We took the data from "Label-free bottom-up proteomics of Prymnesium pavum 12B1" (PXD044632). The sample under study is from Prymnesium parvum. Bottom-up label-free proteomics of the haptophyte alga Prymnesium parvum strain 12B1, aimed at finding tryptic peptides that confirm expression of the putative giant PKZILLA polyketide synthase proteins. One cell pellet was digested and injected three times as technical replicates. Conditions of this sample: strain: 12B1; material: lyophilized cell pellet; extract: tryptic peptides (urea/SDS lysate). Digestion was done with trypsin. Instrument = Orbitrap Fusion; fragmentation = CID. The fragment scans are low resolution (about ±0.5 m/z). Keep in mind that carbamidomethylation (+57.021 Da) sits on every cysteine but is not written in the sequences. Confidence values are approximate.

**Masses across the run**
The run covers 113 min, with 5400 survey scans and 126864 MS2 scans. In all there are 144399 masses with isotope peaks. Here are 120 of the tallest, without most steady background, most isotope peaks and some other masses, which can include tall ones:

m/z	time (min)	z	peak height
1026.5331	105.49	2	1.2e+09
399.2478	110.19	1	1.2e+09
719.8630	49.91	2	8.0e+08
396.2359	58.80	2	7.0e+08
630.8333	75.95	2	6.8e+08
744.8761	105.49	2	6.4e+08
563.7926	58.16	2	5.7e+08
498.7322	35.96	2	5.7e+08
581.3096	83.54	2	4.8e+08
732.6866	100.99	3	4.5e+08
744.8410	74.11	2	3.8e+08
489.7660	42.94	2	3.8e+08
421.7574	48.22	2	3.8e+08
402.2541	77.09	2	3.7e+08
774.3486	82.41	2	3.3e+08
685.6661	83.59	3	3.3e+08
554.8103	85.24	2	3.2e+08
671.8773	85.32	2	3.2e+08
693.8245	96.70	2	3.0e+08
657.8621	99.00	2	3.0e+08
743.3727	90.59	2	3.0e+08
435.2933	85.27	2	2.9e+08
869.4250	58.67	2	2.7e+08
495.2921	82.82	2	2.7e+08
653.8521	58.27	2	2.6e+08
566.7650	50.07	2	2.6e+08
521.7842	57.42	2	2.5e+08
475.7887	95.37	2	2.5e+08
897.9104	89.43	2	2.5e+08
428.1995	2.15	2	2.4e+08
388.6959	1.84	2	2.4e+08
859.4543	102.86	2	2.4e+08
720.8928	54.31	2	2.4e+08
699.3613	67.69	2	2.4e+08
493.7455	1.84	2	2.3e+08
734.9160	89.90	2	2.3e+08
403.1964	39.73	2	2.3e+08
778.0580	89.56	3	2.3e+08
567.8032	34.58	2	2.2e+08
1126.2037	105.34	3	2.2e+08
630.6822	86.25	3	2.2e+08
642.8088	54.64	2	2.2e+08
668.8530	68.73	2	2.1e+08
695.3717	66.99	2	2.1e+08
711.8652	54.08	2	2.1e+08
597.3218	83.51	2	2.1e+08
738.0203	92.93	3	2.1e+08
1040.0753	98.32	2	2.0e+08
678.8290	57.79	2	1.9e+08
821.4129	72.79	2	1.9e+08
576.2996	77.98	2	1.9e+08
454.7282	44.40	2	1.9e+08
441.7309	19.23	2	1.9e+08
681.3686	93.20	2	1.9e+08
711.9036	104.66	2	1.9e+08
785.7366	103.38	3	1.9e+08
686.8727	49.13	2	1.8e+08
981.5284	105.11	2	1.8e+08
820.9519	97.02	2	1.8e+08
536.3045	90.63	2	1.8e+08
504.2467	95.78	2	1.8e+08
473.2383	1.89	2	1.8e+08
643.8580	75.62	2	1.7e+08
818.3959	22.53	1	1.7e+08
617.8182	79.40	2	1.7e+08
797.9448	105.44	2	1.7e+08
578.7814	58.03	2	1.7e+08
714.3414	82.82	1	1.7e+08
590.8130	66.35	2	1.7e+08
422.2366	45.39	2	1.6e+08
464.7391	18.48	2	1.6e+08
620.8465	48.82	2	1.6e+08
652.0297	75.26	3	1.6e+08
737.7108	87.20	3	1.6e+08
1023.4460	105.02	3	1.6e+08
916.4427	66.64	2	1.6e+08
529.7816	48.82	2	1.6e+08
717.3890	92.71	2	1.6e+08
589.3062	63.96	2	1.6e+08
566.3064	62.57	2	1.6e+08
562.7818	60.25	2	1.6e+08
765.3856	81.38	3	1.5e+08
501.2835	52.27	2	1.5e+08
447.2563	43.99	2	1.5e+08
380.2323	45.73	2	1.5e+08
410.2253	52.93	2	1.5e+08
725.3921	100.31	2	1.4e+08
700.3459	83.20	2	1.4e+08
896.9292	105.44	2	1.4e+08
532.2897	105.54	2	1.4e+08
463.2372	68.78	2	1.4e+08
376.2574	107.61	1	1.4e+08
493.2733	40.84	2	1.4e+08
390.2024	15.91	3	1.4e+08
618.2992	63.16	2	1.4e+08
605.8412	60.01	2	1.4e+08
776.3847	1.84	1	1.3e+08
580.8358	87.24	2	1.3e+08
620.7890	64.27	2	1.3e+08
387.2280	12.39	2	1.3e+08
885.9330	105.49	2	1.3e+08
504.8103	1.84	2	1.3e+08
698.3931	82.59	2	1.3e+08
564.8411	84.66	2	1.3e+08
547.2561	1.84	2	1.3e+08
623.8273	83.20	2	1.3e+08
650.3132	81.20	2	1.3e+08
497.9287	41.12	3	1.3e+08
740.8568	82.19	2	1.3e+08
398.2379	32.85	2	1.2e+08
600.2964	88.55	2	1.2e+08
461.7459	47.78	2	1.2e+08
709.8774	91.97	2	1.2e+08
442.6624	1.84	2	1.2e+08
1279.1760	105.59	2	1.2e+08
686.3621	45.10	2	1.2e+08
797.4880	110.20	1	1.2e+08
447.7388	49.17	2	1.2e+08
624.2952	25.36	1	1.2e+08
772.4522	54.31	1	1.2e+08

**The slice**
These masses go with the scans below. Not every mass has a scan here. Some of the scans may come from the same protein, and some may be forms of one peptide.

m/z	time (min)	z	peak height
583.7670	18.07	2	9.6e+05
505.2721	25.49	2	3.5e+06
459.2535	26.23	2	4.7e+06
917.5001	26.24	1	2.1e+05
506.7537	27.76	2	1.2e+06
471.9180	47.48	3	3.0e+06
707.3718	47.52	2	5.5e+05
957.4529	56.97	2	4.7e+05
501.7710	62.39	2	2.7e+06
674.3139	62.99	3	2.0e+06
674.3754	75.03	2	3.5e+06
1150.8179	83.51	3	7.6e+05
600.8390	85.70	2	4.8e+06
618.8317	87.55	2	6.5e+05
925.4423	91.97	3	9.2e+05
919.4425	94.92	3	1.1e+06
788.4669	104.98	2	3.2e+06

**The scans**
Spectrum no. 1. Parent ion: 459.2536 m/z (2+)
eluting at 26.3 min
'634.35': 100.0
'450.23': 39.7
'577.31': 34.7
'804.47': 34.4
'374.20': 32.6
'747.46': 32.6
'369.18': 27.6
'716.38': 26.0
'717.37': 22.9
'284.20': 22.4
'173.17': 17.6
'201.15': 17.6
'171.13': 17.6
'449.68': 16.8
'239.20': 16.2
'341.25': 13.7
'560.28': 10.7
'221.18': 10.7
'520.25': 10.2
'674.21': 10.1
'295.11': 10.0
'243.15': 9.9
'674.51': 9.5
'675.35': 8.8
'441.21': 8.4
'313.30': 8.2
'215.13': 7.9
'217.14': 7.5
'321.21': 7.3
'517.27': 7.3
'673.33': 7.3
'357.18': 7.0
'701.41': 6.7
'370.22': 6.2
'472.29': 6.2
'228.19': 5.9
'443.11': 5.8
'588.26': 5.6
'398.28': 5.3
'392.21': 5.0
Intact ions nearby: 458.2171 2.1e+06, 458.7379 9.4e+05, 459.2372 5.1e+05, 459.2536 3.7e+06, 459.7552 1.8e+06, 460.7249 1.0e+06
Sequence: IGLGGGAASSK
Match confidence: 99%
Source protein: phosphoribosylformylglycinamidine synthase (AB1Y20_008975, A0AB34K323)
Fragment ions:
'634.35': 100.0 (y8)
'450.23': 39.7 (prec-H2O++)
'577.31': 34.7 (y7)
'804.47': 34.4 (y10)
'374.20': 32.6 (y9++ or y4-H2O)
'747.46': 32.6 (y9)
'369.18': 27.6 (unassigned)
'716.38': 26.0 (unassigned)
'717.37': 22.9 (unassigned)
'284.20': 22.4 (b3)
'173.17': 17.6 (unassigned)
'201.15': 17.6 (unassigned)
'171.13': 17.6 (b2)
'449.68': 16.8 (unassigned)
'239.20': 16.2 (unassigned)
'341.25': 13.7 (b4)
'560.28': 10.7 (y7-NH3)
'221.18': 10.7 (unassigned)
'520.25': 10.2 (y6)
'674.21': 10.1 (unassigned)
'295.11': 10.0 (unassigned)
'243.15': 9.9 (unassigned)
'674.51': 9.5 (unassigned)
'675.35': 8.8 (unassigned)
'441.21': 8.4 (unassigned)
'313.30': 8.2 (a4)
'215.13': 7.9 (unassigned)
'217.14': 7.5 (y2-NH3)
'321.21': 7.3 (y3)
'517.27': 7.3 (unassigned)
'673.33': 7.3 (unassigned)
'357.18': 7.0 (unassigned)
'701.41': 6.7 (unassigned)
'370.22': 6.2 (unassigned)
'472.29': 6.2 (unassigned)
'228.19': 5.9 (unassigned)
'443.11': 5.8 (unassigned)
'588.26': 5.6 (unassigned)
'398.28': 5.3 (b5)
'392.21': 5.0 (y4)

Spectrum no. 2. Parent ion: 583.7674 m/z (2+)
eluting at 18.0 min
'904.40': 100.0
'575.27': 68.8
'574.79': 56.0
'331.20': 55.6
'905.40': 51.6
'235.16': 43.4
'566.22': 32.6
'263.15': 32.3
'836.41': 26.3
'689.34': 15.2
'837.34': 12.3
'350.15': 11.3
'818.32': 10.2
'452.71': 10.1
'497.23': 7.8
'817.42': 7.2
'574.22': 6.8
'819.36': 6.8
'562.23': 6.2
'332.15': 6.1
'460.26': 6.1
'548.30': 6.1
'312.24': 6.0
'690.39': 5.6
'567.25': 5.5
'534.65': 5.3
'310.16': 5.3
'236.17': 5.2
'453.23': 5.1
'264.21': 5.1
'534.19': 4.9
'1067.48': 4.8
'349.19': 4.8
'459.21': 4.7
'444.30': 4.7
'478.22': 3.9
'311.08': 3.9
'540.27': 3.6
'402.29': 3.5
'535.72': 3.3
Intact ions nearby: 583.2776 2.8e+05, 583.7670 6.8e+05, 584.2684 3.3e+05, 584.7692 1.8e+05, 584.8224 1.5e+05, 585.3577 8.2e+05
Sequence: VYSQDDGAPSK
Match confidence: 99%
Source protein: Actin-related protein 2/3 complex subunit 3 (AB1Y20_000808, A0AB34K5U4)
Fragment ions:
'904.40': 100.0 (y9)
'575.27': 68.8 (unassigned)
'574.79': 56.0 (prec-H2O++)
'331.20': 55.6 (y3)
'905.40': 51.6 (y9 13C)
'235.16': 43.4 (a2)
'566.22': 32.6 (unassigned)
'263.15': 32.3 (b2)
'836.41': 26.3 (b8)
'689.34': 15.2 (y7)
'837.34': 12.3 (b8 13C)
'350.15': 11.3 (b3)
'818.32': 10.2 (b8-H2O)
'452.71': 10.1 (y9++)
'497.23': 7.8 (unassigned)
'817.42': 7.2 (y8)
'574.22': 6.8 (y6)
'819.36': 6.8 (unassigned)
'562.23': 6.2 (unassigned)
'332.15': 6.1 (unassigned)
'460.26': 6.1 (b4-H2O)
'548.30': 6.1 (unassigned)
'312.24': 6.0 (unassigned)
'690.39': 5.6 (unassigned)
'567.25': 5.5 (unassigned)
'534.65': 5.3 (unassigned)
'310.16': 5.3 (unassigned)
'236.17': 5.2 (unassigned)
'453.23': 5.1 (unassigned)
'264.21': 5.1 (unassigned)
'534.19': 4.9 (y10++)
'1067.48': 4.8 (y10)
'349.19': 4.8 (unassigned)
'459.21': 4.7 (y5)
'444.30': 4.7 (unassigned)
'478.22': 3.9 (b4)
'311.08': 3.9 (unassigned)
'540.27': 3.6 (unassigned)
'402.29': 3.5 (y4)
'535.72': 3.3 (unassigned)

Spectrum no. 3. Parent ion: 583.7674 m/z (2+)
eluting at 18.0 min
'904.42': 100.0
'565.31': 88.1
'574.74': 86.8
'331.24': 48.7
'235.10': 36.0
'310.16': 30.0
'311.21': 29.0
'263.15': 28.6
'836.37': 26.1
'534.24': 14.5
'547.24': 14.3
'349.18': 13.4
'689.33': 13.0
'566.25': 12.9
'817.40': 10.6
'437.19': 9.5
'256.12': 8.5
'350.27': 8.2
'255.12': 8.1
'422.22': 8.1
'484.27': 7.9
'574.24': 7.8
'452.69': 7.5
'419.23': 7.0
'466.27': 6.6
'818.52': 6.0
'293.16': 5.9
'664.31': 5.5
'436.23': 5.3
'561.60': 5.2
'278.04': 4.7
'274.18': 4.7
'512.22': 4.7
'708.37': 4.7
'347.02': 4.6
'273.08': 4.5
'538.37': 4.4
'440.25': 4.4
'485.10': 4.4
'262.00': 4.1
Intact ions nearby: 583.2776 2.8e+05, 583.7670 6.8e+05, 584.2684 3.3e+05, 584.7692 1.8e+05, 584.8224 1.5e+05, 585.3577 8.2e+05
The same precursor as scan 2 and at about the same time. Recurring here: that scan's b8, y3, y6, y7, y8, y9, y9++ and y10++.
Sequence: VYSQDDGAPSK
Match confidence: 99%
Source protein: Actin-related protein 2/3 complex subunit 3 (AB1Y20_000808, A0AB34K5U4)
Fragment ions:
'904.42': 100.0 (y9)
'565.31': 88.1 (a5)
'574.74': 86.8 (prec-H2O++)
'331.24': 48.7 (y3)
'235.10': 36.0 (a2)
'310.16': 30.0 (unassigned)
'311.21': 29.0 (unassigned)
'263.15': 28.6 (b2)
'836.37': 26.1 (b8)
'534.24': 14.5 (y10++)
'547.24': 14.3 (unassigned)
'349.18': 13.4 (unassigned)
'689.33': 13.0 (y7)
'566.25': 12.9 (unassigned)
'817.40': 10.6 (y8)
'437.19': 9.5 (unassigned)
'256.12': 8.5 (unassigned)
'350.27': 8.2 (unassigned)
'255.12': 8.1 (unassigned)
'422.22': 8.1 (unassigned)
'484.27': 7.9 (unassigned)
'574.24': 7.8 (y6)
'452.69': 7.5 (y9++)
'419.23': 7.0 (unassigned)
'466.27': 6.6 (unassigned)
'818.52': 6.0 (y8 13C)
'293.16': 5.9 (unassigned)
'664.31': 5.5 (unassigned)
'436.23': 5.3 (unassigned)
'561.60': 5.2 (unassigned)
'278.04': 4.7 (unassigned)
'274.18': 4.7 (unassigned)
'512.22': 4.7 (unassigned)
'708.37': 4.7 (b6)
'347.02': 4.6 (unassigned)
'273.08': 4.5 (unassigned)
'538.37': 4.4 (unassigned)
'440.25': 4.4 (unassigned)
'485.10': 4.4 (unassigned)
'262.00': 4.1 (unassigned)

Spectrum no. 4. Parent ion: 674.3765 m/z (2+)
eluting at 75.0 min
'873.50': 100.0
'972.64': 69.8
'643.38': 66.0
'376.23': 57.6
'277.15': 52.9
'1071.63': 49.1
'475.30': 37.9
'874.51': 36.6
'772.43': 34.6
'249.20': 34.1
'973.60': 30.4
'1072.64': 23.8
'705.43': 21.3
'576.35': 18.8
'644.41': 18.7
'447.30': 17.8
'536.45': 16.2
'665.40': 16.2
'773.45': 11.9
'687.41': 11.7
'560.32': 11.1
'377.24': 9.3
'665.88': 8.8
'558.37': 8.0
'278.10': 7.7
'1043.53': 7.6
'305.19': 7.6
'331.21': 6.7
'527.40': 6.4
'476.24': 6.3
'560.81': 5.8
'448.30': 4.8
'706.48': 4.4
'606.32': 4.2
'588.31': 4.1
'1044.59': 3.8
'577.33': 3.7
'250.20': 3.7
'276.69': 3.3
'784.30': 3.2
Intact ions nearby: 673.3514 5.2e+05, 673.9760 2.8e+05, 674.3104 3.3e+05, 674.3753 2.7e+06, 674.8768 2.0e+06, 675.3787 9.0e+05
Sequence: YLVVTEPQLSAK
Match confidence: 99%
Source protein: phosphoribosylformylglycinamidine synthase (AB1Y20_008975, A0AB34K323)
Fragment ions:
'873.50': 100.0 (y8)
'972.64': 69.8 (y9)
'643.38': 66.0 (y6)
'376.23': 57.6 (b3)
'277.15': 52.9 (b2)
'1071.63': 49.1 (y10)
'475.30': 37.9 (b4)
'874.51': 36.6 (y8 13C)
'772.43': 34.6 (y7)
'249.20': 34.1 (a2)
'973.60': 30.4 (y9 13C)
'1072.64': 23.8 (y10 13C)
'705.43': 21.3 (b6)
'576.35': 18.8 (b5)
'644.41': 18.7 (y6 13C)
'447.30': 17.8 (a4)
'536.45': 16.2 (y10++)
'665.40': 16.2 (prec-H2O++)
'773.45': 11.9 (y7 13C)
'687.41': 11.7 (b6-H2O)
'560.32': 11.1 (unassigned)
'377.24': 9.3 (b3 13C)
'665.88': 8.8 (unassigned)
'558.37': 8.0 (b5-H2O)
'278.10': 7.7 (unassigned)
'1043.53': 7.6 (b9)
'305.19': 7.6 (y3)
'331.21': 6.7 (unassigned)
'527.40': 6.4 (y10-H2O++)
'476.24': 6.3 (b4 13C)
'560.81': 5.8 (unassigned)
'448.30': 4.8 (unassigned)
'706.48': 4.4 (b6 13C)
'606.32': 4.2 (unassigned)
'588.31': 4.1 (unassigned)
'1044.59': 3.8 (b9 13C)
'577.33': 3.7 (b5 13C)
'250.20': 3.7 (unassigned)
'276.69': 3.3 (unassigned)
'784.30': 3.2 (b7-H2O)

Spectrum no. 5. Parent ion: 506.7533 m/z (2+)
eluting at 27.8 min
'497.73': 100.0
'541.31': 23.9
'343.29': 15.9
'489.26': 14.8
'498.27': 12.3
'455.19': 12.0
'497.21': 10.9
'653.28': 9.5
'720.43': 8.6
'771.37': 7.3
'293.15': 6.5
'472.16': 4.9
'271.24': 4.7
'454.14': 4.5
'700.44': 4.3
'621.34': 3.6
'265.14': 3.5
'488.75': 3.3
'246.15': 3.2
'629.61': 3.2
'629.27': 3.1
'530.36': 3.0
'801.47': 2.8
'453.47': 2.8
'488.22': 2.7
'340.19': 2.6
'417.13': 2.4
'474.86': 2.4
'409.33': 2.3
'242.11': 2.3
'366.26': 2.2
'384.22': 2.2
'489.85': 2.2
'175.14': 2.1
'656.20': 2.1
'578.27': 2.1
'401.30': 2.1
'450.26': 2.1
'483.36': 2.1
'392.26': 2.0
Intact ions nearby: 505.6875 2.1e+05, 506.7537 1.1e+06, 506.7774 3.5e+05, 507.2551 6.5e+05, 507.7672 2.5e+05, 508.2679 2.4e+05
Sequence: QLDDPTPAR
Match confidence: 99%
Source protein: phosphoribosylformylglycinamidine synthase (AB1Y20_008975, A0AB34K323)
Fragment ions:
'497.73': 100.0 (prec-H2O++)
'541.31': 23.9 (y5)
'343.29': 15.9 (y3)
'489.26': 14.8 (unassigned)
'498.27': 12.3 (unassigned)
'455.19': 12.0 (b4-NH3)
'497.21': 10.9 (unassigned)
'653.28': 9.5 (b6-NH3)
'720.43': 8.6 (unassigned)
'771.37': 7.3 (y7)
'293.15': 6.5 (unassigned)
'472.16': 4.9 (b4)
'271.24': 4.7 (y5++)
'454.14': 4.5 (b4-H2O)
'700.44': 4.3 (unassigned)
'621.34': 3.6 (unassigned)
'265.14': 3.5 (unassigned)
'488.75': 3.3 (unassigned)
'246.15': 3.2 (y2)
'629.61': 3.2 (unassigned)
'629.27': 3.1 (unassigned)
'530.36': 3.0 (unassigned)
'801.47': 2.8 (unassigned)
'453.47': 2.8 (unassigned)
'488.22': 2.7 (unassigned)
'340.19': 2.6 (b3-NH3)
'417.13': 2.4 (unassigned)
'474.86': 2.4 (unassigned)
'409.33': 2.3 (unassigned)
'242.11': 2.3 (b2)
'366.26': 2.2 (unassigned)
'384.22': 2.2 (unassigned)
'489.85': 2.2 (unassigned)
'175.14': 2.1 (y1)
'656.20': 2.1 (unassigned)
'578.27': 2.1 (unassigned)
'401.30': 2.1 (unassigned)
'450.26': 2.1 (unassigned)
'483.36': 2.1 (unassigned)
'392.26': 2.0 (unassigned)

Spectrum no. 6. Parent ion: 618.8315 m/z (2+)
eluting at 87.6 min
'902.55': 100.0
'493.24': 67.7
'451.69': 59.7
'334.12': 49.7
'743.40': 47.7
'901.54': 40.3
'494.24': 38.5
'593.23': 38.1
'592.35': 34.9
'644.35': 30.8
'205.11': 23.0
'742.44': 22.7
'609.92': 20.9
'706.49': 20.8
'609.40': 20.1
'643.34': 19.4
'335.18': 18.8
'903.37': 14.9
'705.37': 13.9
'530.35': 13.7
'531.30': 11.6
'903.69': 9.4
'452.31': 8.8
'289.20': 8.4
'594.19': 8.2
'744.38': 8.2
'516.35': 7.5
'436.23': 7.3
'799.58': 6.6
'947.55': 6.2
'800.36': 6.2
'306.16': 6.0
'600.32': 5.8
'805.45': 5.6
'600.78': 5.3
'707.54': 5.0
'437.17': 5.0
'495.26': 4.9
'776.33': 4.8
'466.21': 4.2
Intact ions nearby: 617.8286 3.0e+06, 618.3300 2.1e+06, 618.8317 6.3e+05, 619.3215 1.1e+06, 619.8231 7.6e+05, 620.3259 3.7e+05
Sequence: FGEPVIVGFNR selected as M+2
Match confidence: 98%
Source protein: phosphoribosylformylglycinamidine synthase (AB1Y20_008975, A0AB34K323)
Fragment ions:
'902.55': 100.0 (unassigned)
'493.24': 67.7 (y4)
'451.69': 59.7 (y8++)
'334.12': 49.7 (b3)
'743.40': 47.7 (unassigned)
'901.54': 40.3 (y8)
'494.24': 38.5 (unassigned)
'593.23': 38.1 (unassigned)
'592.35': 34.9 (y5)
'644.35': 30.8 (unassigned)
'205.11': 23.0 (b2)
'742.44': 22.7 (b7)
'609.92': 20.9 (unassigned)
'706.49': 20.8 (unassigned)
'609.40': 20.1 (unassigned)
'643.34': 19.4 (b6)
'335.18': 18.8 (unassigned)
'903.37': 14.9 (unassigned)
'705.37': 13.9 (y6)
'530.35': 13.7 (b5)
'531.30': 11.6 (unassigned)
'903.69': 9.4 (unassigned)
'452.31': 8.8 (unassigned)
'289.20': 8.4 (y2)
'594.19': 8.2 (unassigned)
'744.38': 8.2 (unassigned)
'516.35': 7.5 (unassigned)
'436.23': 7.3 (y3)
'799.58': 6.6 (b8)
'947.55': 6.2 (unassigned)
'800.36': 6.2 (unassigned)
'306.16': 6.0 (a3)
'600.32': 5.8 (unassigned)
'805.45': 5.6 (unassigned)
'600.78': 5.3 (unassigned)
'707.54': 5.0 (unassigned)
'437.17': 5.0 (unassigned)
'495.26': 4.9 (unassigned)
'776.33': 4.8 (unassigned)
'466.21': 4.2 (unassigned)

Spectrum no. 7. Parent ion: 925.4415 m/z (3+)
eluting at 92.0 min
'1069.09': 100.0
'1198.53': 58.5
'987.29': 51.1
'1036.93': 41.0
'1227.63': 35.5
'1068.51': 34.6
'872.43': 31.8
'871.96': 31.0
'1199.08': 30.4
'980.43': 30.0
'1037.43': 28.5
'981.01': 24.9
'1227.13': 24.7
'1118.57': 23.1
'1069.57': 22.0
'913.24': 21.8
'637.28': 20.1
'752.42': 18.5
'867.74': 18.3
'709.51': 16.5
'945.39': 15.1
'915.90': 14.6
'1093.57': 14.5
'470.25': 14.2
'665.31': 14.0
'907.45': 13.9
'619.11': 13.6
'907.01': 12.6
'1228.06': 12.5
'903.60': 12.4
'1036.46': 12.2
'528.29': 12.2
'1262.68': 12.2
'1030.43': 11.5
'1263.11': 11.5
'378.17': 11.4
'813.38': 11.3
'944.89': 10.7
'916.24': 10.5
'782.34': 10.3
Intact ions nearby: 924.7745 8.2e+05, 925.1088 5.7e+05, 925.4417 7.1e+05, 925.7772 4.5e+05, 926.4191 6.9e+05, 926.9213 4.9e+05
Sequence: M(ox)TECVYETPLTSFAVNDEAKPVVR selected as M+2
Match confidence: 75%
Competing matches: M(ox)TECVYETPLTSFAVN(deam)DEAKPVVR selected as M+1, 15%
Either deamidation, or the instrument picked a heavier isotope.
Source protein: phosphoribosylformylglycinamidine synthase (AB1Y20_008975, A0AB34K323)
Fragment ions for the leading candidate:
'1069.09': 100.0 (unassigned)
'1198.53': 58.5 (y21++)
'987.29': 51.1 (y18++)
'1036.93': 41.0 (unassigned)
'1227.63': 35.5 (unassigned)
'1068.51': 34.6 (y19++)
'872.43': 31.8 (y16++)
'871.96': 31.0 (unassigned)
'1199.08': 30.4 (unassigned)
'980.43': 30.0 (unassigned)
'1037.43': 28.5 (unassigned)
'981.01': 24.9 (unassigned)
'1227.13': 24.7 (unassigned)
'1118.57': 23.1 (y20++)
'1069.57': 22.0 (unassigned)
'913.24': 21.8 (unassigned)
'637.28': 20.1 (b5)
'752.42': 18.5 (unassigned)
'867.74': 18.3 (unassigned)
'709.51': 16.5 (unassigned)
'945.39': 15.1 (unassigned)
'915.90': 14.6 (unassigned)
'1093.57': 14.5 (unassigned)
'470.25': 14.2 (y4)
'665.31': 14.0 (unassigned)
'907.45': 13.9 (unassigned)
'619.11': 13.6 (b5-H2O)
'907.01': 12.6 (unassigned)
'1228.06': 12.5 (unassigned)
'903.60': 12.4 (unassigned)
'1036.46': 12.2 (unassigned)
'528.29': 12.2 (unassigned)
'1262.68': 12.2 (y22++)
'1030.43': 11.5 (b8)
'1263.11': 11.5 (unassigned)
'378.17': 11.4 (b3)
'813.38': 11.3 (unassigned)
'944.89': 10.7 (unassigned)
'916.24': 10.5 (unassigned)
'782.34': 10.3 (b6-H2O)

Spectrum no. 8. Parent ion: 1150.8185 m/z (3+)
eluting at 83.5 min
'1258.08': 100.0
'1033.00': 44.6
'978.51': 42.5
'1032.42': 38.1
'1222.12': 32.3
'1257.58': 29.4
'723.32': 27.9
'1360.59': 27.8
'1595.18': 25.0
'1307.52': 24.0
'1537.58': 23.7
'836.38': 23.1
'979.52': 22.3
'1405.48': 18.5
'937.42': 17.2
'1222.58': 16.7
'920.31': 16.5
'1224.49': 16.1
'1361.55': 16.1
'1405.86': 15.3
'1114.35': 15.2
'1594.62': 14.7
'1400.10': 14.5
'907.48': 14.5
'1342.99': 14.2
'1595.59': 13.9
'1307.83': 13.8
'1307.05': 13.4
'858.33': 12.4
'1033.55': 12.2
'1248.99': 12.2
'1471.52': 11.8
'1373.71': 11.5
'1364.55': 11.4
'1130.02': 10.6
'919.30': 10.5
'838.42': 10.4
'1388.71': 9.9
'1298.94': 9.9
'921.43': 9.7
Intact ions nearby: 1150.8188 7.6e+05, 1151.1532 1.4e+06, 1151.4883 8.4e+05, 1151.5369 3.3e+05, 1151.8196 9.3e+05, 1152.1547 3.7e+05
Sequence: YVDDCNAVAESYPHNPNGSPDGIAALCSEDGR
Match confidence: 90%
Source protein: phosphoribosylformylglycinamidine synthase (AB1Y20_008975, A0AB34K323)
Fragment ions:
'1258.08': 100.0 (unassigned)
'1033.00': 44.6 (unassigned)
'978.51': 42.5 (y9)
'1032.42': 38.1 (y20++)
'1222.12': 32.3 (y23++)
'1257.58': 29.4 (y24++)
'723.32': 27.9 (y6)
'1360.59': 27.8 (y13)
'1595.18': 25.0 (unassigned)
'1307.52': 24.0 (unassigned)
'1537.58': 23.7 (y29++)
'836.38': 23.1 (y7)
'979.52': 22.3 (y9 13C)
'1405.48': 18.5 (unassigned)
'937.42': 17.2 (b8)
'1222.58': 16.7 (unassigned)
'920.31': 16.5 (b8-NH3)
'1224.49': 16.1 (b11)
'1361.55': 16.1 (y13 13C)
'1405.86': 15.3 (unassigned)
'1114.35': 15.2 (y21++)
'1594.62': 14.7 (y30++)
'1400.10': 14.5 (y27++)
'907.48': 14.5 (y8)
'1342.99': 14.2 (y26++)
'1595.59': 13.9 (unassigned)
'1307.83': 13.8 (unassigned)
'1307.05': 13.4 (y25++)
'858.33': 12.4 (y17++)
'1033.55': 12.2 (unassigned)
'1248.99': 12.2 (unassigned)
'1471.52': 11.8 (unassigned)
'1373.71': 11.5 (unassigned)
'1364.55': 11.4 (b26++)
'1130.02': 10.6 (unassigned)
'919.30': 10.5 (unassigned)
'838.42': 10.4 (b7)
'1388.71': 9.9 (unassigned)
'1298.94': 9.9 (unassigned)
'921.43': 9.7 (b8-NH3 13C)

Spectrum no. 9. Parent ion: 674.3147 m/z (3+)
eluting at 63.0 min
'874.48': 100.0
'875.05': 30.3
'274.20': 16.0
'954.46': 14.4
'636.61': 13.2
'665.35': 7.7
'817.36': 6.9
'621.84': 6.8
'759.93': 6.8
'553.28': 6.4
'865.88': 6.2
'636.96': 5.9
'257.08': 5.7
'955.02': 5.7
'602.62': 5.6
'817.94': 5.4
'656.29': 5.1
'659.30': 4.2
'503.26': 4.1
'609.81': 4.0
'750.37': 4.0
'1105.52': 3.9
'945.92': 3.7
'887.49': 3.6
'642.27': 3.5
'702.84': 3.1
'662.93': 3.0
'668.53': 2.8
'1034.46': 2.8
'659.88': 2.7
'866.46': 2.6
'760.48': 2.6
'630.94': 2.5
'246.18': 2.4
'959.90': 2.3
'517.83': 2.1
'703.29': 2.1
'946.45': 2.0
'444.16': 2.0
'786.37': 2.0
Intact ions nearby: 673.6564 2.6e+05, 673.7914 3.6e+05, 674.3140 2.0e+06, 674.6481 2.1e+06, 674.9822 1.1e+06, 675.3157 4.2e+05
Sequence: LCNDNSVIAFHDNSSSIK
Match confidence: 99%
Source protein: phosphoribosylformylglycinamidine synthase (AB1Y20_008975, A0AB34K323)
Fragment ions:
'874.48': 100.0 (y16++)
'875.05': 30.3 (unassigned)
'274.20': 16.0 (b2)
'954.46': 14.4 (y17++)
'636.61': 13.2 (b11++)
'665.35': 7.7 (unassigned)
'817.36': 6.9 (y15++)
'621.84': 6.8 (unassigned)
'759.93': 6.8 (y14++)
'553.28': 6.4 (y10++)
'865.88': 6.2 (unassigned)
'636.96': 5.9 (unassigned)
'257.08': 5.7 (unassigned)
'955.02': 5.7 (unassigned)
'602.62': 5.6 (unassigned)
'817.94': 5.4 (unassigned)
'656.29': 5.1 (unassigned)
'659.30': 4.2 (y12++)
'503.26': 4.1 (b4)
'609.81': 4.0 (y11++)
'750.37': 4.0 (y7)
'1105.52': 3.9 (y10)
'945.92': 3.7 (unassigned)
'887.49': 3.6 (y8)
'642.27': 3.5 (unassigned)
'702.84': 3.1 (y13++)
'662.93': 3.0 (unassigned)
'668.53': 2.8 (unassigned)
'1034.46': 2.8 (y9)
'659.88': 2.7 (unassigned)
'866.46': 2.6 (unassigned)
'760.48': 2.6 (unassigned)
'630.94': 2.5 (unassigned)
'246.18': 2.4 (a2)
'959.90': 2.3 (unassigned)
'517.83': 2.1 (y9++)
'703.29': 2.1 (unassigned)
'946.45': 2.0 (unassigned)
'444.16': 2.0 (unassigned)
'786.37': 2.0 (b7-NH3)

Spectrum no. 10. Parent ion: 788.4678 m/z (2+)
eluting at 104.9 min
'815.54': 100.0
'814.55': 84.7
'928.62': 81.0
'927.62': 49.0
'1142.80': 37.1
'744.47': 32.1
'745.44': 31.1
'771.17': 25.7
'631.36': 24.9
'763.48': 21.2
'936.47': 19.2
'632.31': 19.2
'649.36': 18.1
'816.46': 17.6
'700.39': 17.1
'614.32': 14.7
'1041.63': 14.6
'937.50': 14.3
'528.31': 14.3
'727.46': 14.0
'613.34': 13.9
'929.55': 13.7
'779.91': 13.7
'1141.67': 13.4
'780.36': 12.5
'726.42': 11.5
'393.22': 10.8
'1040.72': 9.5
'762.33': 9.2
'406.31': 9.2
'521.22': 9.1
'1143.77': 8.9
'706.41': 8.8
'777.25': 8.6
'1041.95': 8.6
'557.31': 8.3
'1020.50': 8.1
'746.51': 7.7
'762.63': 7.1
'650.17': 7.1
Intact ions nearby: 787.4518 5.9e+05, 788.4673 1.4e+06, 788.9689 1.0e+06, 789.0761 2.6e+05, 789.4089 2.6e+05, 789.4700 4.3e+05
Sequence: FTSVTILPSSAVLLK
Match confidence: 90%
Source protein: phosphoribosylformylglycinamidine synthase (AB1Y20_008975, A0AB34K323)
Fragment ions:
'815.54': 100.0 (unassigned)
'814.55': 84.7 (y8)
'928.62': 81.0 (b9-H2O)
'927.62': 49.0 (y9)
'1142.80': 37.1 (unassigned)
'744.47': 32.1 (b7-H2O)
'745.44': 31.1 (unassigned)
'771.17': 25.7 (unassigned)
'631.36': 24.9 (b6-H2O)
'763.48': 21.2 (unassigned)
'936.47': 19.2 (unassigned)
'632.31': 19.2 (unassigned)
'649.36': 18.1 (b6)
'816.46': 17.6 (unassigned)
'700.39': 17.1 (y7-NH3)
'614.32': 14.7 (unassigned)
'1041.63': 14.6 (unassigned)
'937.50': 14.3 (unassigned)
'528.31': 14.3 (unassigned)
'727.46': 14.0 (unassigned)
'613.34': 13.9 (y6-NH3)
'929.55': 13.7 (b9-H2O 13C)
'779.91': 13.7 (unassigned)
'1141.67': 13.4 (y11)
'780.36': 12.5 (unassigned)
'726.42': 11.5 (unassigned)
'393.22': 10.8 (unassigned)
'1040.72': 9.5 (y10)
'762.33': 9.2 (b7)
'406.31': 9.2 (unassigned)
'521.22': 9.1 (unassigned)
'1143.77': 8.9 (unassigned)
'706.41': 8.8 (unassigned)
'777.25': 8.6 (unassigned)
'1041.95': 8.6 (unassigned)
'557.31': 8.3 (unassigned)
'1020.50': 8.1 (unassigned)
'746.51': 7.7 (unassigned)
'762.63': 7.1 (unassigned)
'650.17': 7.1 (b6 13C)

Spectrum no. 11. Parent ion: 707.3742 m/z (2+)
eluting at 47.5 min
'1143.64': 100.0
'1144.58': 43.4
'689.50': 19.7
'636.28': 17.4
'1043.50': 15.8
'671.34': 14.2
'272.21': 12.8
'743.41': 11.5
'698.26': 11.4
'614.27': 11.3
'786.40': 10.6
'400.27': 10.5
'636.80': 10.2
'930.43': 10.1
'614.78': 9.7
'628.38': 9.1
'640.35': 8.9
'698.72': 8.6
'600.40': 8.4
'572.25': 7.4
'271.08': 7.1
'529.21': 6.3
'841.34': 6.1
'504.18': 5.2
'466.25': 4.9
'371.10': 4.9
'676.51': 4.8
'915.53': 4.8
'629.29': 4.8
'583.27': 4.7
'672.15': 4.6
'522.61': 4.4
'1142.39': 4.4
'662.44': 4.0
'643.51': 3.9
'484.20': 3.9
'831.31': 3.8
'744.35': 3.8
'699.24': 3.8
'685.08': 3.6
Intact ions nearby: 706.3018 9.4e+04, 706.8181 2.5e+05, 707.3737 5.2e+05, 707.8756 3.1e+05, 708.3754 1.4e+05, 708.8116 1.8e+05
Sequence: AAKPFLDAAEQPR
Match confidence: 99%
Source protein: phosphoribosylformylglycinamidine synthase (AB1Y20_008975, A0AB34K323)
Fragment ions:
'1143.64': 100.0 (y10)
'1144.58': 43.4 (y10 13C)
'689.50': 19.7 (unassigned)
'636.28': 17.4 (y11++)
'1043.50': 15.8 (unassigned)
'671.34': 14.2 (y6)
'272.21': 12.8 (y2)
'743.41': 11.5 (b7)
'698.26': 11.4 (prec-H2O++)
'614.27': 11.3 (unassigned)
'786.40': 10.6 (y7)
'400.27': 10.5 (y3)
'636.80': 10.2 (unassigned)
'930.43': 10.1 (unassigned)
'614.78': 9.7 (unassigned)
'628.38': 9.1 (b6)
'640.35': 8.9 (unassigned)
'698.72': 8.6 (unassigned)
'600.40': 8.4 (y5)
'572.25': 7.4 (unassigned)
'271.08': 7.1 (b3)
'529.21': 6.3 (y4)
'841.34': 6.1 (unassigned)
'504.18': 5.2 (unassigned)
'466.25': 4.9 (unassigned)
'371.10': 4.9 (unassigned)
'676.51': 4.8 (unassigned)
'915.53': 4.8 (unassigned)
'629.29': 4.8 (b6 13C)
'583.27': 4.7 (y5-NH3)
'672.15': 4.6 (y6 13C)
'522.61': 4.4 (unassigned)
'1142.39': 4.4 (unassigned)
'662.44': 4.0 (unassigned)
'643.51': 3.9 (unassigned)
'484.20': 3.9 (unassigned)
'831.31': 3.8 (unassigned)
'744.35': 3.8 (b7 13C)
'699.24': 3.8 (unassigned)
'685.08': 3.6 (unassigned)

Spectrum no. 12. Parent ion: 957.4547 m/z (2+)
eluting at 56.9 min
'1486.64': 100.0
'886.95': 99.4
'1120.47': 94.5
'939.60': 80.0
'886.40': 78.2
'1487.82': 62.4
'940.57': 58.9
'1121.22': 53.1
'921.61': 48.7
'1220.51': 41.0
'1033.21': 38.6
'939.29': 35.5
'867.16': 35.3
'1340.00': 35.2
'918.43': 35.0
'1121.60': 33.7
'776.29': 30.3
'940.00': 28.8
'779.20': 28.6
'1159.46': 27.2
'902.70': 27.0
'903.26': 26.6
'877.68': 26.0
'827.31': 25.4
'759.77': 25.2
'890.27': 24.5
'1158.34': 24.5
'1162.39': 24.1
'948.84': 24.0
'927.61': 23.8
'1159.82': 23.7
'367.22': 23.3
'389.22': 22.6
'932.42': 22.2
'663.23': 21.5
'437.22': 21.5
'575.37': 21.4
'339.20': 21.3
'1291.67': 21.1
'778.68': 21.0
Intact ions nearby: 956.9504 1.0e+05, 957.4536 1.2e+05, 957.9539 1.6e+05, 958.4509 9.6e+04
Sequence: AAPSTPVAVSEEAEGEGQGK
Match confidence: 90%
Source protein: Uncharacterized protein (AB1Y20_020700, A0AB34JUD1)
Fragment ions:
'1486.64': 100.0 (y15)
'886.95': 99.4 (unassigned)
'1120.47': 94.5 (y11)
'939.60': 80.0 (unassigned)
'886.40': 78.2 (y18++)
'1487.82': 62.4 (y15 13C)
'940.57': 58.9 (unassigned)
'1121.22': 53.1 (unassigned)
'921.61': 48.7 (unassigned)
'1220.51': 41.0 (unassigned)
'1033.21': 38.6 (y10)
'939.29': 35.5 (unassigned)
'867.16': 35.3 (unassigned)
'1340.00': 35.2 (unassigned)
'918.43': 35.0 (unassigned)
'1121.60': 33.7 (unassigned)
'776.29': 30.3 (b9-H2O)
'940.00': 28.8 (unassigned)
'779.20': 28.6 (unassigned)
'1159.46': 27.2 (unassigned)
'902.70': 27.0 (unassigned)
'903.26': 26.6 (unassigned)
'877.68': 26.0 (y18-H2O++)
'827.31': 25.4 (unassigned)
'759.77': 25.2 (unassigned)
'890.27': 24.5 (unassigned)
'1158.34': 24.5 (unassigned)
'1162.39': 24.1 (unassigned)
'948.84': 24.0 (unassigned)
'927.61': 23.8 (unassigned)
'1159.82': 23.7 (unassigned)
'367.22': 23.3 (unassigned)
'389.22': 22.6 (y4)
'932.42': 22.2 (unassigned)
'663.23': 21.5 (unassigned)
'437.22': 21.5 (unassigned)
'575.37': 21.4 (y6)
'339.20': 21.3 (unassigned)
'1291.67': 21.1 (unassigned)
'778.68': 21.0 (unassigned)

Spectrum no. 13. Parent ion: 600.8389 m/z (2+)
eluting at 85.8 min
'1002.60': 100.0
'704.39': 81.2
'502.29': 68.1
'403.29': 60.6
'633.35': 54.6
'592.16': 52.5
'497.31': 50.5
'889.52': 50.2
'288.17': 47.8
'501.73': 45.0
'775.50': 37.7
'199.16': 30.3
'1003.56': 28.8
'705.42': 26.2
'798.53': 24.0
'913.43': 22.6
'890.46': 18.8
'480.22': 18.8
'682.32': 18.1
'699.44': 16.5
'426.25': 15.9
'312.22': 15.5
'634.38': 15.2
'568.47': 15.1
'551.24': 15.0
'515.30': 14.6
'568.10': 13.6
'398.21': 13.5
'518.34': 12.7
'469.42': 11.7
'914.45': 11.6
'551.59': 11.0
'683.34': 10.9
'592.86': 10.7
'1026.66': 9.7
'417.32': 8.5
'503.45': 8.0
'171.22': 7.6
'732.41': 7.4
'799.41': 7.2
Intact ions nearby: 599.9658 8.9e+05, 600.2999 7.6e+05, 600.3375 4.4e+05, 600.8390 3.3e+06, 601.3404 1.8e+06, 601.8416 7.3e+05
Sequence: VVLNAAMVDLR
Match confidence: 99%
Source protein: phosphoribosylformylglycinamidine synthase (AB1Y20_008975, A0AB34K323)
Fragment ions:
'1002.60': 100.0 (y9)
'704.39': 81.2 (y6)
'502.29': 68.1 (y4)
'403.29': 60.6 (y3)
'633.35': 54.6 (y5)
'592.16': 52.5 (prec-H2O++)
'497.31': 50.5 (b5)
'889.52': 50.2 (y8)
'288.17': 47.8 (y2)
'501.73': 45.0 (y9++)
'775.50': 37.7 (y7)
'199.16': 30.3 (b2)
'1003.56': 28.8 (y9 13C)
'705.42': 26.2 (y6 13C)
'798.53': 24.0 (b8)
'913.43': 22.6 (b9)
'890.46': 18.8 (y8 13C)
'480.22': 18.8 (b5-NH3)
'682.32': 18.1 (b7-NH3)
'699.44': 16.5 (b7)
'426.25': 15.9 (b4)
'312.22': 15.5 (b3)
'634.38': 15.2 (y5 13C)
'568.47': 15.1 (b6)
'551.24': 15.0 (unassigned)
'515.30': 14.6 (unassigned)
'568.10': 13.6 (unassigned)
'398.21': 13.5 (a4)
'518.34': 12.7 (unassigned)
'469.42': 11.7 (unassigned)
'914.45': 11.6 (b9 13C)
'551.59': 11.0 (y10++)
'683.34': 10.9 (unassigned)
'592.86': 10.7 (unassigned)
'1026.66': 9.7 (b10)
'417.32': 8.5 (unassigned)
'503.45': 8.0 (y4 13C)
'171.22': 7.6 (a2)
'732.41': 7.4 (unassigned)
'799.41': 7.2 (b8 13C)

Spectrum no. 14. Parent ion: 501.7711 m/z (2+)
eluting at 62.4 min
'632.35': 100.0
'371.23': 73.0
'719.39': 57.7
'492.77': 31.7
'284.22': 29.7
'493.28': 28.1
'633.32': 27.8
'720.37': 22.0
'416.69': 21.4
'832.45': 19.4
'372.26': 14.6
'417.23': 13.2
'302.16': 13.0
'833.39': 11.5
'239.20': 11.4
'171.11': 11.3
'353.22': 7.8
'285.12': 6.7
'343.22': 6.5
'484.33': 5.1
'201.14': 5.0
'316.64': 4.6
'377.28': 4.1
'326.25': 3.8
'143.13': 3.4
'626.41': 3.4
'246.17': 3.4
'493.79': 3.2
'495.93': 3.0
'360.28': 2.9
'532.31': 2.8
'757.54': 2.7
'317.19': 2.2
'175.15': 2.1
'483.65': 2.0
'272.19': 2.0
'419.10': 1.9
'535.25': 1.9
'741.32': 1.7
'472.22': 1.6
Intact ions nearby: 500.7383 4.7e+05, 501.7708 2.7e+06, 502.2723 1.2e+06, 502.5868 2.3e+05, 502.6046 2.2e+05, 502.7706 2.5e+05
Sequence: GLLSPSAMAR
Match confidence: 99%
Source protein: phosphoribosylformylglycinamidine synthase (AB1Y20_008975, A0AB34K323)
Fragment ions:
'632.35': 100.0 (y6)
'371.23': 73.0 (b4)
'719.39': 57.7 (y7)
'492.77': 31.7 (prec-H2O++)
'284.22': 29.7 (b3)
'493.28': 28.1 (unassigned)
'633.32': 27.8 (y6 13C)
'720.37': 22.0 (y7 13C)
'416.69': 21.4 (y8++)
'832.45': 19.4 (y8)
'372.26': 14.6 (b4 13C)
'417.23': 13.2 (unassigned)
'302.16': 13.0 (unassigned)
'833.39': 11.5 (y8 13C)
'239.20': 11.4 (unassigned)
'171.11': 11.3 (b2)
'353.22': 7.8 (b4-H2O)
'285.12': 6.7 (unassigned)
'343.22': 6.5 (a4)
'484.33': 5.1 (unassigned)
'201.14': 5.0 (unassigned)
'316.64': 4.6 (y6++)
'377.28': 4.1 (y3)
'326.25': 3.8 (unassigned)
'143.13': 3.4 (a2)
'626.41': 3.4 (b7)
'246.17': 3.4 (y2)
'493.79': 3.2 (unassigned)
'495.93': 3.0 (unassigned)
'360.28': 2.9 (unassigned)
'532.31': 2.8 (unassigned)
'757.54': 2.7 (b8)
'317.19': 2.2 (unassigned)
'175.15': 2.1 (y1)
'483.65': 2.0 (unassigned)
'272.19': 2.0 (unassigned)
'419.10': 1.9 (unassigned)
'535.25': 1.9 (y5)
'741.32': 1.7 (unassigned)
'472.22': 1.6 (unassigned)

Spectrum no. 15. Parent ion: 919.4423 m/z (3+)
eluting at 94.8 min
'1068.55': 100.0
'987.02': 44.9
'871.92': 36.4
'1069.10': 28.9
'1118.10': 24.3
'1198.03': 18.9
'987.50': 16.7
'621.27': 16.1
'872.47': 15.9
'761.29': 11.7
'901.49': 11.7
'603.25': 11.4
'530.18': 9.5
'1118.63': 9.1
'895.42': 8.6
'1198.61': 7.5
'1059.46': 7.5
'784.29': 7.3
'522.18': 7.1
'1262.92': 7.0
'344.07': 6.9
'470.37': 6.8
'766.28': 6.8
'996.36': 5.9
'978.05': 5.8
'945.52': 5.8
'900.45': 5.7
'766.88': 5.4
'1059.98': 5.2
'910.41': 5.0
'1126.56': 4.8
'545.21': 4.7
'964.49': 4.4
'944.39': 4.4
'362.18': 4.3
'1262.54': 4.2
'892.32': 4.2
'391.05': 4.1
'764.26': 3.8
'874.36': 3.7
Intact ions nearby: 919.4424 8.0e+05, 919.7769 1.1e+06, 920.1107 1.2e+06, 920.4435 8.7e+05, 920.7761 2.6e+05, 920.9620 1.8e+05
Sequence: MTECVYETPLTSFAVNDEAKPVVR
Match confidence: 90%
Source protein: phosphoribosylformylglycinamidine synthase (AB1Y20_008975, A0AB34K323)
Fragment ions:
'1068.55': 100.0 (y19++)
'987.02': 44.9 (y18++)
'871.92': 36.4 (y16++)
'1069.10': 28.9 (unassigned)
'1118.10': 24.3 (y20++)
'1198.03': 18.9 (y21++)
'987.50': 16.7 (unassigned)
'621.27': 16.1 (b5)
'872.47': 15.9 (unassigned)
'761.29': 11.7 (unassigned)
'901.49': 11.7 (unassigned)
'603.25': 11.4 (b5-H2O)
'530.18': 9.5 (unassigned)
'1118.63': 9.1 (unassigned)
'895.42': 8.6 (b7-H2O)
'1198.61': 7.5 (unassigned)
'1059.46': 7.5 (unassigned)
'784.29': 7.3 (b6)
'522.18': 7.1 (b4)
'1262.92': 7.0 (y22++)
'344.07': 6.9 (b3-H2O)
'470.37': 6.8 (y4)
'766.28': 6.8 (b6-H2O)
'996.36': 5.9 (b8-H2O)
'978.05': 5.8 (y18-H2O++)
'945.52': 5.8 (unassigned)
'900.45': 5.7 (unassigned)
'766.88': 5.4 (y14++)
'1059.98': 5.2 (unassigned)
'910.41': 5.0 (unassigned)
'1126.56': 4.8 (y10)
'545.21': 4.7 (unassigned)
'964.49': 4.4 (unassigned)
'944.39': 4.4 (unassigned)
'362.18': 4.3 (b3)
'1262.54': 4.2 (unassigned)
'892.32': 4.2 (unassigned)
'391.05': 4.1 (unassigned)
'764.26': 3.8 (unassigned)
'874.36': 3.7 (unassigned)

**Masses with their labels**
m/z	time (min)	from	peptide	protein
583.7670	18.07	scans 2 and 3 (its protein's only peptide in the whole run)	VYSQDDGAPSK	Actin-related protein 2/3 complex subunit 3 (A0AB34K5U4) (rests on one peptide)
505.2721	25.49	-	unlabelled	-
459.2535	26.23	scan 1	IGLGGGAASSK	phosphoribosylformylglycinamidine synthase (A0AB34K323)
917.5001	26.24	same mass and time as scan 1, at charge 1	IGLGGGAASSK	phosphoribosylformylglycinamidine synthase (A0AB34K323)
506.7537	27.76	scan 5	QLDDPTPAR	phosphoribosylformylglycinamidine synthase (A0AB34K323)
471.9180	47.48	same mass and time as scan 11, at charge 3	AAKPFLDAAEQPR	phosphoribosylformylglycinamidine synthase (A0AB34K323)
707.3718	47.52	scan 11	AAKPFLDAAEQPR	phosphoribosylformylglycinamidine synthase (A0AB34K323)
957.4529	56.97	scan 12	AAPSTPVAVSEEAEGEGQGK	Uncharacterized protein (A0AB34JUD1)
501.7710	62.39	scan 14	GLLSPSAMAR	phosphoribosylformylglycinamidine synthase (A0AB34K323)
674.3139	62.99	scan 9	LCNDNSVIAFHDNSSSIK	phosphoribosylformylglycinamidine synthase (A0AB34K323)
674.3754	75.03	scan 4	YLVVTEPQLSAK	phosphoribosylformylglycinamidine synthase (A0AB34K323)
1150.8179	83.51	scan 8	YVDDCNAVAESYPHNPNGSPDGIAALCSEDGR	phosphoribosylformylglycinamidine synthase (A0AB34K323)
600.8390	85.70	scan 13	VVLNAAMVDLR	phosphoribosylformylglycinamidine synthase (A0AB34K323)
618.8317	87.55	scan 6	FGEPVIVGFNR selected as M+2	phosphoribosylformylglycinamidine synthase (A0AB34K323)
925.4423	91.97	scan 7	M(ox)TECVYETPLTSFAVNDEAKPVVR selected as M+2 (uncertain)	phosphoribosylformylglycinamidine synthase (A0AB34K323)
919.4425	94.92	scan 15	MTECVYETPLTSFAVNDEAKPVVR	phosphoribosylformylglycinamidine synthase (A0AB34K323)
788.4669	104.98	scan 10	FTSVTILPSSAVLLK	phosphoribosylformylglycinamidine synthase (A0AB34K323)

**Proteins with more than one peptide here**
- Scans 1, 4, 5, 6, 7, 8, 9, 10, 11, 13, 14 and 15: 11 peptides of phosphoribosylformylglycinamidine synthase (AB1Y20_008975, A0AB34K323). These scans cover residues 19-27, 130-141, 154-177, 267-284, 403-413, 466-476, 725-734, 987-997, 1163-1175, 1188-1202 and 1241-1272 of its 1318 residues.